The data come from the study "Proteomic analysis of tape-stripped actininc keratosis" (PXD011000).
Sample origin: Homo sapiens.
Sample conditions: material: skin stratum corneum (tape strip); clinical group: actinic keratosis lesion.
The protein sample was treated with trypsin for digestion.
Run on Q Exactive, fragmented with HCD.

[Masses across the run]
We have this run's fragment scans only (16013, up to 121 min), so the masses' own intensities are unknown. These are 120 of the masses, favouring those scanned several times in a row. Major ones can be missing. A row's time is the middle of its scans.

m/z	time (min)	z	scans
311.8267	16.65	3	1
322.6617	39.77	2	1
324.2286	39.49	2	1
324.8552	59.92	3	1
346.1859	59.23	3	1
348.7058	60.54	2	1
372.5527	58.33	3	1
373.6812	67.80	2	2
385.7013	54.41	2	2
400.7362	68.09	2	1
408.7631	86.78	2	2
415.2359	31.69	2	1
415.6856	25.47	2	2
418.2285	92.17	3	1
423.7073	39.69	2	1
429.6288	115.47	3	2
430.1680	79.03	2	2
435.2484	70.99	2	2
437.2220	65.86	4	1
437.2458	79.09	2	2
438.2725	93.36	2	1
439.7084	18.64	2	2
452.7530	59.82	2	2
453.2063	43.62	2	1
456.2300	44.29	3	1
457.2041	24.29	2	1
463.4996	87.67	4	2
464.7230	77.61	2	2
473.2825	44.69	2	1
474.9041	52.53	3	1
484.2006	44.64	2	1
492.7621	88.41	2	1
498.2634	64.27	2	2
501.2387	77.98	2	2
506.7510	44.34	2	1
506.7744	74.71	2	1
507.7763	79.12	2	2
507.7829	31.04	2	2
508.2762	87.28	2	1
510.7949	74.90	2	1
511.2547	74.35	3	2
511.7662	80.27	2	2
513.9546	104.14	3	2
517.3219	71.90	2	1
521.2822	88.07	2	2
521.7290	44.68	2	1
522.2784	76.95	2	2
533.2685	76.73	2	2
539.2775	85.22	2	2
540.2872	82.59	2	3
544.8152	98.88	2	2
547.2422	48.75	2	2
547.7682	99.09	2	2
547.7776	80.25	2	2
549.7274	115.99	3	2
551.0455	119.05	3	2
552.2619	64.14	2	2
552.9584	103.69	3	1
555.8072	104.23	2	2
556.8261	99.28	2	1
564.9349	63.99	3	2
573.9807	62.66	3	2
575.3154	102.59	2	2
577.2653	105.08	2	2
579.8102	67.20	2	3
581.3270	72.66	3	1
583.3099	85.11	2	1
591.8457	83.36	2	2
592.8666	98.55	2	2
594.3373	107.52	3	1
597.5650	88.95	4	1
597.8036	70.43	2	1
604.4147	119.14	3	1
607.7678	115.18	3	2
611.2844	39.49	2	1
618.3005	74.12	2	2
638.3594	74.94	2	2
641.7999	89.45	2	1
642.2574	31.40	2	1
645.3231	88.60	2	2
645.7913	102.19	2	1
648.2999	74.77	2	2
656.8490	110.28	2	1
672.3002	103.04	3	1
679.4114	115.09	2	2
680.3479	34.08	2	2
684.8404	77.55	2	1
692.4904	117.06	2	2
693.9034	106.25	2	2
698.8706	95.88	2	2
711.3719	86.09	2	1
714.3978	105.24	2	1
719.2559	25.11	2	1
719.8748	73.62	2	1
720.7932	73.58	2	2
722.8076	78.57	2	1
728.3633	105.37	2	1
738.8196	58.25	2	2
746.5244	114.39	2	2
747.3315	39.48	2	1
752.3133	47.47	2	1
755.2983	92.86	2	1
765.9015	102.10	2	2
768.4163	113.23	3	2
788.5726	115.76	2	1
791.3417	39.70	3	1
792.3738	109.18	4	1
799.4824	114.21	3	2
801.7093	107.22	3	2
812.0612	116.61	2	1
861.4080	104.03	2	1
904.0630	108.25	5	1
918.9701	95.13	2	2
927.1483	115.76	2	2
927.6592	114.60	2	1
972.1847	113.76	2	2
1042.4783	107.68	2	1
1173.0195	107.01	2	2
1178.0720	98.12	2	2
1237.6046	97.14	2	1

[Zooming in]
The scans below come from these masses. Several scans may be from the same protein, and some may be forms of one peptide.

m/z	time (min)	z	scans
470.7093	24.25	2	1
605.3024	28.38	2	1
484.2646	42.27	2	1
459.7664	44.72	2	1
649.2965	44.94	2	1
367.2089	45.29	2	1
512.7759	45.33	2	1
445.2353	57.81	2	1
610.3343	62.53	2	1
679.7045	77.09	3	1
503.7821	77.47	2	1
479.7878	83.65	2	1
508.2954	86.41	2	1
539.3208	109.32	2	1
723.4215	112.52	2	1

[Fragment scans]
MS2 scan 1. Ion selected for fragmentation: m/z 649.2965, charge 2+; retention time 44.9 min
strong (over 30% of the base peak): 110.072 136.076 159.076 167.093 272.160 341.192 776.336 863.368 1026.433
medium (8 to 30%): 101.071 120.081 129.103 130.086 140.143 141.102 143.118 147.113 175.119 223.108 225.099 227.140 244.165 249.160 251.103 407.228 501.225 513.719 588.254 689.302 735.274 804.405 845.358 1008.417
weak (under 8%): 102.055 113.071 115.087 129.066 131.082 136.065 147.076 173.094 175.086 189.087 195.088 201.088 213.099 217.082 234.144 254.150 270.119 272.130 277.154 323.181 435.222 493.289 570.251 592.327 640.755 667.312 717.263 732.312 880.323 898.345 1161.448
Interpretation: TGIYSSTSC[+57.0215]H[+57.0215]K (good, 90%)
Protein: Pro-cathepsin H (CTSH, P09668)
Ions assigned: imm. H = 110.07, y1-H2O = 129.10, y1-NH3 = 130.09, a2 = 131.08, imm. Y = 136.08, y1 = 147.11, b2 = 159.08, internal-ST = 189.09, internal-YS-CO = 223.11, a3 = 244.17, internal-IY-CO = 249.16, internal-YS = 251.10, b3-H2O = 254.15, b3 = 272.16, internal-IY = 277.15, y2-H2O = 323.18, y2 = 341.19, a4 = 407.23, b4 = 435.22, y3 = 501.23, y8++ = 513.72, y4 = 588.25, y5 = 689.30, y6 = 776.34, y7-H2O = 845.36, y7 = 863.37, y8-H2O = 1008.42, y8 = 1026.43

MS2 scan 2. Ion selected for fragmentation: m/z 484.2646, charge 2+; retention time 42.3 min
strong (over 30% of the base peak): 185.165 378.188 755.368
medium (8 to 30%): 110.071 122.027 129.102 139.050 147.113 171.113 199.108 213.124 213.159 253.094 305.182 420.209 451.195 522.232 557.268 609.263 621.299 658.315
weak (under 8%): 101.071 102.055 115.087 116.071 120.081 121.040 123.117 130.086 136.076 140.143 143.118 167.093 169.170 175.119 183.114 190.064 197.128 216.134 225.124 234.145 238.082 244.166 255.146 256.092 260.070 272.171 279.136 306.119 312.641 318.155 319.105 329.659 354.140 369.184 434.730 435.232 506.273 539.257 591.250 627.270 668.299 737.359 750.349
Interpretation: VLPTHDASK (firm, 99%)
Protein: Filamin-A (FLNA, P21333)
Ions assigned: imm. H = 110.07, y1-H2O = 129.10, y1-NH3 = 130.09, y1 = 147.11, internal-PT-CO = 171.11, a2 = 185.17, internal-PT = 199.11, b2 = 213.16, y2-H2O = 216.13, y2 = 234.15, internal-HD = 253.09, y5++ = 279.14, y3 = 305.18, y6++ = 329.66, internal-THD = 354.14, y7-H2O++ = 369.18, y7++ = 378.19, y4 = 420.21, y8++ = 434.73, internal-PTHD = 451.20, internal-PTHDA = 522.23, y5-H2O = 539.26, y5 = 557.27, internal-PTHDAS = 609.26, y6 = 658.32, y7-H2O = 737.36, y7 = 755.37

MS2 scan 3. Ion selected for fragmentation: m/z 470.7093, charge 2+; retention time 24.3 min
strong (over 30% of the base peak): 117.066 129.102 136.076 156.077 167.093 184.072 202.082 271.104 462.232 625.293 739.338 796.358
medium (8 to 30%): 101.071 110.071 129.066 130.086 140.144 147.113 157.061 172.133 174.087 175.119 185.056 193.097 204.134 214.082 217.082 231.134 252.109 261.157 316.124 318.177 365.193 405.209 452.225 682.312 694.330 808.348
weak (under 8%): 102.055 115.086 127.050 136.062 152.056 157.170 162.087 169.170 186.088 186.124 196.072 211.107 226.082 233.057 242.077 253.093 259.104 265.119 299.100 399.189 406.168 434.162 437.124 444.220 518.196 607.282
Interpretation: GSGGGYGGGSGK (firm, 99%)
Protein: Keratin, type I cytoskeletal 9 (KRT9, P35527) (or a close relative)
Ions assigned: a2 = 117.07, b2-H2O = 127.05, y1-H2O = 129.10, y1-NH3 = 130.09, imm. Y = 136.08, y1 = 147.11, a3 = 174.09, b3-H2O = 184.07, y2-H2O = 186.12, b3 = 202.08, y2 = 204.13, b4 = 259.10, b5 = 316.12, y5 = 405.21, y6-H2O = 444.22, y6 = 462.23, b7-H2O = 518.20, y7-H2O = 607.28, y7 = 625.29, y8 = 682.31, y9 = 739.34, y10 = 796.36

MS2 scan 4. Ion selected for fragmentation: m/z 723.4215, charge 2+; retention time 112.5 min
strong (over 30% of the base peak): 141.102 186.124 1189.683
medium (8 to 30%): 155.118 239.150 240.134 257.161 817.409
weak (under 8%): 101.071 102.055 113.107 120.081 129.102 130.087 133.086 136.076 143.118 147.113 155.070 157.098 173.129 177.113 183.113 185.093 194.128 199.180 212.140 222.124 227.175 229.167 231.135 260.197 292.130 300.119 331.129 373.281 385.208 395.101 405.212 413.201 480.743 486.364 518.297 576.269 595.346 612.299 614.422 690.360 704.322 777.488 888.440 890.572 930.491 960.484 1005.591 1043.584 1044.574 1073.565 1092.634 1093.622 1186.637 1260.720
Interpretation: [+57.0215]-KAPSDLYQIILK (good, 85%) or K[+57.0215]APSDLYQIILK (speculative, 5%)
Protein: Calpain-1 catalytic subunit (CAPN1, P07384)
Ions assigned (top candidate): imm. Q = 101.07, y1-H2O = 129.10, y1-NH3 = 130.09, imm. Y = 136.08, y1 = 147.11, internal-PS-CO = 157.10, internal-PS = 185.09, b1 = 186.12, internal-II-CO = 199.18, internal-II = 227.18, a2 = 229.17, b2-H2O = 239.15, b2-NH3 = 240.13, b2 = 257.16, y2 = 260.20, internal-YQ = 292.13, internal-PSD = 300.12, y3 = 373.28, internal-LYQ = 405.21, internal-PSDL = 413.20, b8++ = 480.74, y4 = 486.36, internal-LYQI = 518.30, internal-PSDLY = 576.27, y10++ = 595.35, y5 = 614.42, internal-PSDLYQ = 704.32, y6 = 777.49, y7 = 890.57, b8 = 960.48, y8 = 1005.59, b9 = 1073.57, y9 = 1092.63, b10 = 1186.64, y10 = 1189.68, y11 = 1260.72

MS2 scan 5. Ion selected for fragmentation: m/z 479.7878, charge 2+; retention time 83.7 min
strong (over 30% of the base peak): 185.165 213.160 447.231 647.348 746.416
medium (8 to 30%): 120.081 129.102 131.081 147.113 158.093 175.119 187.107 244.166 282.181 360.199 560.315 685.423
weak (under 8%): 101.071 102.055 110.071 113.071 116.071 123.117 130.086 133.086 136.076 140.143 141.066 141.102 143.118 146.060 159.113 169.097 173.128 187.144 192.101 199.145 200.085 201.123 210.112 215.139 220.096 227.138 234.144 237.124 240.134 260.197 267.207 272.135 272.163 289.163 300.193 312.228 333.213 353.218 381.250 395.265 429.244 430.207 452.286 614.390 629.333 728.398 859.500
Interpretation: VLVSLSAGGR (firm, 99%)
Protein: Annexin A4 (ANXA4, P09525)
Ions assigned: y1-NH3 = 158.09, internal-VS-CO = 159.11, internal-VS-H2O = 169.10, internal-SL-CO = 173.13, y1 = 175.12, a2 = 185.17, internal-VS = 187.11, internal-SL = 201.12, b2 = 213.16, y3-NH3 = 272.14, internal-LSA = 272.16, internal-LVS-H2O = 282.18, y3 = 289.16, internal-LVS = 300.19, b3 = 312.23, y4 = 360.20, b4-H2O = 381.25, y5-NH3 = 430.21, y5 = 447.23, y6 = 560.32, y7-H2O = 629.33, y7 = 647.35, y8 = 746.42, y9 = 859.50

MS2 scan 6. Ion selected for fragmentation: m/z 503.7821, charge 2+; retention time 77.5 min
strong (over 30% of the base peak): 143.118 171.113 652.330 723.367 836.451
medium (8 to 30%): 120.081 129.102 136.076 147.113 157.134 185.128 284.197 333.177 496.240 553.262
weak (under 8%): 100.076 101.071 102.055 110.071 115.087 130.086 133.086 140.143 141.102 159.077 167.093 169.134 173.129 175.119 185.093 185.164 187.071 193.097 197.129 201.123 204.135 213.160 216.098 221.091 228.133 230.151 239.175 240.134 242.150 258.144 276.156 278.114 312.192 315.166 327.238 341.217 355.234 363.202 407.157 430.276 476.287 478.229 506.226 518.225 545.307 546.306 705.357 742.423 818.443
Interpretation: AVLAVGYGEK (firm, 99%)
Protein: Pro-cathepsin H (CTSH, P09668)
Ions assigned: imm. E = 102.06, y1-H2O = 129.10, y1-NH3 = 130.09, imm. Y = 136.08, a2 = 143.12, y1 = 147.11, internal-LA-CO = 157.13, internal-GE-CO = 159.08, b2 = 171.11, internal-LA = 185.13, internal-VL-CO = 185.16, internal-GE = 187.07, internal-GY-CO = 193.10, internal-VL = 213.16, internal-GY = 221.09, internal-AVG = 228.13, y2-H2O = 258.14, y2 = 276.16, internal-GYG = 278.11, b3 = 284.20, y3-H2O = 315.17, a4 = 327.24, y3 = 333.18, internal-LAVG = 341.22, b4 = 355.23, internal-GYGE = 407.16, y4-H2O = 478.23, y4 = 496.24, y5 = 553.26, y6 = 652.33, y7-H2O = 705.36, y7 = 723.37, y8-H2O = 818.44, y8 = 836.45

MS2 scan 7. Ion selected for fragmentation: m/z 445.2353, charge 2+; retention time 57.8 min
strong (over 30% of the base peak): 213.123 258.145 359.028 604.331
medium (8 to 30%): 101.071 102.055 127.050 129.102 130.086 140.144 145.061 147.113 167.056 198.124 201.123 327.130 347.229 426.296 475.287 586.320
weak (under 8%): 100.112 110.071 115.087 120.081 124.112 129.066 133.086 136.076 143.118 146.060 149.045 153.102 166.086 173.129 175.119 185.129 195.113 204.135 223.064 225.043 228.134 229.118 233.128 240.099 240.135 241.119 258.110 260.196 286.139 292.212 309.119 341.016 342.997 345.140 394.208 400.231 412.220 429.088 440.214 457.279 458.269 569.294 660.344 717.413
Interpretation: [+57.0215]-DIEQSIK (fair, 80%) or D[+57.0215]IEQSIK (speculative, 5%)
Protein: Annexin A4 (ANXA4, P09525)
Ions assigned (top candidate): imm. Q = 101.07, imm. E = 102.06, y1-H2O = 129.10, y1-NH3 = 130.09, a1 = 145.06, y1 = 147.11, internal-SI-CO = 173.13, internal-SI = 201.12, internal-EQ-H2O = 240.10, internal-EQ = 258.11, a2 = 258.15, y2 = 260.20, b2 = 286.14, internal-EQS-H2O = 327.13, internal-EQS = 345.14, y3 = 347.23, y4-H2O = 457.28, y4 = 475.29, y5-H2O = 586.32, y5 = 604.33, y6 = 717.41

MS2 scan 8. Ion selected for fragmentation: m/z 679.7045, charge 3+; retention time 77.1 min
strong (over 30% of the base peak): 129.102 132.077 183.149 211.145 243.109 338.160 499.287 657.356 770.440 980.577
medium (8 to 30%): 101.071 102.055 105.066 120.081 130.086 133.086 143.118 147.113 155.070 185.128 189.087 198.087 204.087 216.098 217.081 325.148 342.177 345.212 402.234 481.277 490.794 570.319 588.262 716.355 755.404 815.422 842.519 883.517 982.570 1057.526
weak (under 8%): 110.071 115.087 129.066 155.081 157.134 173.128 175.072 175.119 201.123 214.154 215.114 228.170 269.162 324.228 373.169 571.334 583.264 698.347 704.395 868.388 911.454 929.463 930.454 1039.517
Interpretation: [+57.0215]-GQVKPSTSSQPILSAPGPTK (fair, 70%) or something unlisted (speculative, 30%)
Protein: E3 ubiquitin-protein ligase HECTD1 (HECTD1, Q9ULT8), if the peptide is right
Ions assigned: imm. Q = 101.07, y1-H2O = 129.10, y1-NH3 = 130.09, y1 = 147.11, internal-PG = 155.08, internal-LS-CO = 173.13, internal-SS = 175.07, internal-PI-CO = 183.15, internal-ST = 189.09, internal-SQ-H2O = 198.09, internal-LS = 201.12, internal-PI = 211.15, a2 = 215.11, internal-SQ = 216.10, internal-VK = 228.17, b2 = 243.11, internal-PIL = 324.23, b3-NH3 = 325.15, b3 = 342.18, y3 = 345.21, internal-PSTS = 373.17, y4 = 402.23, y5-H2O = 481.28, y10++ = 490.79, y5 = 499.29, y6 = 570.32, internal-PSTSSQ = 588.26, y7 = 657.36, b7 = 755.40, y8 = 770.44, y9 = 883.52, b9-H2O = 911.45, b9 = 929.46, y10 = 980.58, b10-H2O = 1039.52, b10 = 1057.53

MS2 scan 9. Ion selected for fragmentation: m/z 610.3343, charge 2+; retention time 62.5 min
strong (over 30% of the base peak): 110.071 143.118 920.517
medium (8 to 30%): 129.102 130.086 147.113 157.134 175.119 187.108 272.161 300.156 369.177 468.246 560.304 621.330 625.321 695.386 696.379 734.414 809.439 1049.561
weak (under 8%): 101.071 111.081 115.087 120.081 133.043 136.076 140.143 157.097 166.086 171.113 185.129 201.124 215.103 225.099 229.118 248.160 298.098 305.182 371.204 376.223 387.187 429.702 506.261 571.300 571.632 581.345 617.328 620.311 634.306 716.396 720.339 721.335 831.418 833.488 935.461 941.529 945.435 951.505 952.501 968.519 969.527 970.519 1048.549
Interpretation: [+57.0215]-IESVLSSSGKR (good, 85%) or something unlisted (speculative, 15%)
Protein: Ganglioside GM2 activator (GM2A, P17900)
Ions assigned: a1 = 143.12, b1 = 171.11, y1 = 175.12, internal-SV = 187.11, internal-LS = 201.12, a2 = 272.16, b2 = 300.16, b3-H2O = 369.18, b3 = 387.19, b4-H2O = 468.25, y6 = 621.33, y7 = 734.41, y8 = 833.49, y9 = 920.52, y10 = 1049.56

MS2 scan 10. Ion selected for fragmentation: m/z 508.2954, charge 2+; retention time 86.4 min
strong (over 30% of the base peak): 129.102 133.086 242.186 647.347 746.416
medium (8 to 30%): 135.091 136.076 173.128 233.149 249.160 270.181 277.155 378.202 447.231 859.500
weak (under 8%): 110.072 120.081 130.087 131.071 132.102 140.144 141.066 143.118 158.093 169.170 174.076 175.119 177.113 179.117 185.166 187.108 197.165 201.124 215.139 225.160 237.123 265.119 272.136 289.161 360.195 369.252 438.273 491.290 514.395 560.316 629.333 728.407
Relative to scan 5, the neutral mass is about 57.02 Da heavier. Recurring here: scan 5's y1, y3, y4, y5, y6, y7, y8 and y9. Shifted by that mass: that scan's b2 to 270.18, b3 to 369.25.
Interpretation: [+57.0215]-VLVSLSAGGR (good, 85%) or something unlisted (speculative, 15%)
Protein: Annexin A4 (ANXA4, P09525)
Ions assigned: a1 = 129.10, y1-NH3 = 158.09, internal-SL-CO = 173.13, y1 = 175.12, internal-VS = 187.11, internal-SL = 201.12, a2 = 242.19, b2 = 270.18, y3-NH3 = 272.14, y3 = 289.16, y4 = 360.20, b3 = 369.25, b4-H2O = 438.27, y5 = 447.23, y6 = 560.32, y7-H2O = 629.33, y7 = 647.35, y8-H2O = 728.41, y8 = 746.42, y9 = 859.50

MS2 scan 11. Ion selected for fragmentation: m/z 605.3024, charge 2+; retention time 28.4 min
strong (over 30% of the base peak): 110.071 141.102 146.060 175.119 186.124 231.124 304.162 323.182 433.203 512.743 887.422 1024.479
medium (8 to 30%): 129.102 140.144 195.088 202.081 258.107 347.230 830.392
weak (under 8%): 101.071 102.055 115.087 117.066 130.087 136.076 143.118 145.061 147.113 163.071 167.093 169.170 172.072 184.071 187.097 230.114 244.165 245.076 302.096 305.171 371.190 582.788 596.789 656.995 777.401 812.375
Interpretation: [+57.0215]-KHGGPKDEER (fair, 75%) or K[+57.0215]HGGPKDEER (speculative, 15%)
Protein: Superoxide dismutase [Cu-Zn] (SOD1, P00441)
Ions assigned (top candidate): imm. E = 102.06, imm. H = 110.07, internal-HG-CO = 167.09, y1 = 175.12, b1 = 186.12, internal-HG = 195.09, internal-DE = 245.08, y2 = 304.16, b2-H2O = 305.17, b2 = 323.18, y3 = 433.20, y9++ = 512.74, p-NH3++ = 596.79, b7 = 777.40, y7 = 830.39, y8 = 887.42, y9 = 1024.48

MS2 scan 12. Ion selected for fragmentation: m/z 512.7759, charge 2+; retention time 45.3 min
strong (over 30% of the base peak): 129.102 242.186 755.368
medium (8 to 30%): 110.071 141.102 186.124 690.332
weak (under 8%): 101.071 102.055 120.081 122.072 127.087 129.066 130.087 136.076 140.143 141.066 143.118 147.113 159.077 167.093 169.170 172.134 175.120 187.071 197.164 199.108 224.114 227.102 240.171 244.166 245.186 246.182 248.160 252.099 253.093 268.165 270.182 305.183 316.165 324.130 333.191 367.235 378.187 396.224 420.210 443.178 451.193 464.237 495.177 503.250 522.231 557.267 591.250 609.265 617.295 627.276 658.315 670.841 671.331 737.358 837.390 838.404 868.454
Against scan 2, this peptide measures about 57.02 Da heavier. The peaks in common include scan 2's y1, y3, y4, y5, y6, y7 and y7++. Moved by the same mass: scan 2's b2 to 270.18.
Interpretation: [+57.0215]-VLPTHDASK (good, 85%) or something unlisted (speculative, 15%)
Protein: Filamin-A (FLNA, P21333)
Ions assigned: imm. H = 110.07, a1 = 129.10, y1-NH3 = 130.09, internal-AS-H2O = 141.07, y1 = 147.11, internal-AS = 159.08, internal-DA = 187.07, internal-PT = 199.11, a2 = 242.19, internal-HD = 253.09, b2 = 270.18, y3 = 305.18, internal-HDA = 324.13, b3 = 367.24, y7++ = 378.19, y4 = 420.21, internal-PTHD = 451.19, internal-PTHDA = 522.23, y5 = 557.27, internal-PTHDAS = 609.27, y6 = 658.32, y7-H2O = 737.36, y7 = 755.37, y8 = 868.45

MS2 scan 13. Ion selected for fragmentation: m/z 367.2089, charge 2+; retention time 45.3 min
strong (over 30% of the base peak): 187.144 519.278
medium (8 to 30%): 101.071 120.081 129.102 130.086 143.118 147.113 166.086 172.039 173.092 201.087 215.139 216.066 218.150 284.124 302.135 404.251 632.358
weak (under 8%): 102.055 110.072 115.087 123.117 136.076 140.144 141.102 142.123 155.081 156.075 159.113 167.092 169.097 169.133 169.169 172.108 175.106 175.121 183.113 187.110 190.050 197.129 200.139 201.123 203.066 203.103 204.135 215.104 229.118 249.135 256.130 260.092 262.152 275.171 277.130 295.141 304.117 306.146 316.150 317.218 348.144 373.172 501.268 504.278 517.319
Interpretation: TLDSVAK (firm, 99%)
Protein: Prelamin-A/C (LMNA, P02545)
Ions assigned: y1-H2O = 129.10, y1-NH3 = 130.09, y1 = 147.11, a2 = 187.14, b2-H2O = 197.13, y2-H2O = 200.14, y2-NH3 = 201.12, internal-DS = 203.07, b2 = 215.14, y2 = 218.15, internal-LD = 229.12, internal-DSV-H2O = 284.12, internal-DSV = 302.14, internal-LDS = 316.15, y3 = 317.22, internal-DSVA = 373.17, y4 = 404.25, y5-H2O = 501.27, y5 = 519.28, y6 = 632.36

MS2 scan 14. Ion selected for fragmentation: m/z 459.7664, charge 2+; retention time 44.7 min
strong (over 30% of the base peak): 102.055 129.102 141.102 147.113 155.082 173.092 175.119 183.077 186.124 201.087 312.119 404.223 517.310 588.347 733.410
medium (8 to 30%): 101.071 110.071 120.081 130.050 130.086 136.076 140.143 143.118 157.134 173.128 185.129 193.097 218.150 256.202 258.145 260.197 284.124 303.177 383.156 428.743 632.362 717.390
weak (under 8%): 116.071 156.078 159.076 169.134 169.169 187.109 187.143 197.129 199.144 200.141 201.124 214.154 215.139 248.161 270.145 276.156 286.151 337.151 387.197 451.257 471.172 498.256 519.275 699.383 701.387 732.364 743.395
Against scan 13, the neutral mass is about 185.11 Da heavier. The peaks in common include scan 13's y1, y2, y5 and y6.
Interpretation: [+57.0215]-KTLDSVAK (good, 85%) or K[+57.0215]TLDSVAK (speculative, 5%)
Protein: Prelamin-A/C (LMNA, P02545)
Ions assigned (top candidate): y1-H2O = 129.10, y1-NH3 = 130.09, y1 = 147.11, b1 = 186.12, y2-H2O = 200.14, y2-NH3 = 201.12, y2 = 218.15, b4++ = 258.15, b2-NH3 = 270.15, p-NH3++ = 451.26, b4-NH3 = 498.26, y5 = 519.28, y6 = 632.36, b6 = 701.39, y7 = 733.41

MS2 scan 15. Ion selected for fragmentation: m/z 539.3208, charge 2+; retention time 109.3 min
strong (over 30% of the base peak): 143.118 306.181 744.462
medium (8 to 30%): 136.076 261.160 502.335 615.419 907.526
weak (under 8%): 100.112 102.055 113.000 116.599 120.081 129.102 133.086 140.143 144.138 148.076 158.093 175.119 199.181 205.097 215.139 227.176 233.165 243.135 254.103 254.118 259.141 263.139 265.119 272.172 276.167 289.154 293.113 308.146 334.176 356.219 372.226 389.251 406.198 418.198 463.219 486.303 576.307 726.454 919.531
Interpretation: [+57.0215]-LYELIITR (good, 85%) or something unlisted (speculative, 15%)
Protein: Calpain-1 catalytic subunit (CAPN1, P07384)
Ions assigned: imm. E = 102.06, imm. Y = 136.08, a1 = 143.12, y1-NH3 = 158.09, y1 = 175.12, internal-LI-CO = 199.18, internal-IT = 215.14, internal-LI = 227.18, internal-EL = 243.14, y2-NH3 = 259.14, internal-YE-CO = 265.12, y2 = 276.17, internal-YE = 293.11, a2 = 306.18, b2 = 334.18, internal-ELI = 356.22, y3-NH3 = 372.23, y3 = 389.25, internal-YEL = 406.20, b3 = 463.22, y4 = 502.34, b4 = 576.31, y5 = 615.42, y6-H2O = 726.45, y6 = 744.46, y7 = 907.53

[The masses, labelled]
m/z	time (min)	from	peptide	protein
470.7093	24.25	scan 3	GSGGGYGGGSGK	KRT9 (or a close relative)
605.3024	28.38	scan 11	[+57.0215]-KHGGPKDEER (site uncertain)	SOD1
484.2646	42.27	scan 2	VLPTHDASK	FLNA
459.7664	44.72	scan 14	[+57.0215]-KTLDSVAK (site uncertain)	LMNA
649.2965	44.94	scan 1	TGIYSSTSC[+57.0215]H[+57.0215]K	CTSH
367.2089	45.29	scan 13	TLDSVAK	LMNA
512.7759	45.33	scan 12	[+57.0215]-VLPTHDASK	FLNA
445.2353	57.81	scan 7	[+57.0215]-DIEQSIK (site uncertain)	ANXA4
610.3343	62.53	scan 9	[+57.0215]-IESVLSSSGKR	GM2A
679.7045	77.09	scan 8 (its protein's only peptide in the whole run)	[+57.0215]-GQVKPSTSSQPILSAPGPTK (uncertain)	HECTD1, if the peptide is right (rests on one peptide)
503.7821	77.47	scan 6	AVLAVGYGEK	CTSH
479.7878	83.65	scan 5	VLVSLSAGGR	ANXA4
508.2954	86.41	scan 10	[+57.0215]-VLVSLSAGGR	ANXA4
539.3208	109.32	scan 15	[+57.0215]-LYELIITR	CAPN1
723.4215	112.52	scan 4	[+57.0215]-KAPSDLYQIILK (site uncertain)	CAPN1

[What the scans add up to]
- Scans 1 and 6: 2 peptides of Pro-cathepsin H (CTSH, P09668). These scans cover residues 264-274 and 282-291 of its 335 residues.
- Scans 4 and 15: 2 peptides of Calpain-1 catalytic subunit (CAPN1, P07384). These scans cover residues 229-240 and 655-662 of its 714 residues.
- Scans 5, 7 and 10: 2 peptides of Annexin A4 (ANXA4, P09525). These scans cover residues 151-160 and 219-225 of its 319 residues.
- Scans 13 and 14: 2 peptides of Prelamin-A/C (LMNA, P02545). These scans cover residues 90-97 of its 664 residues.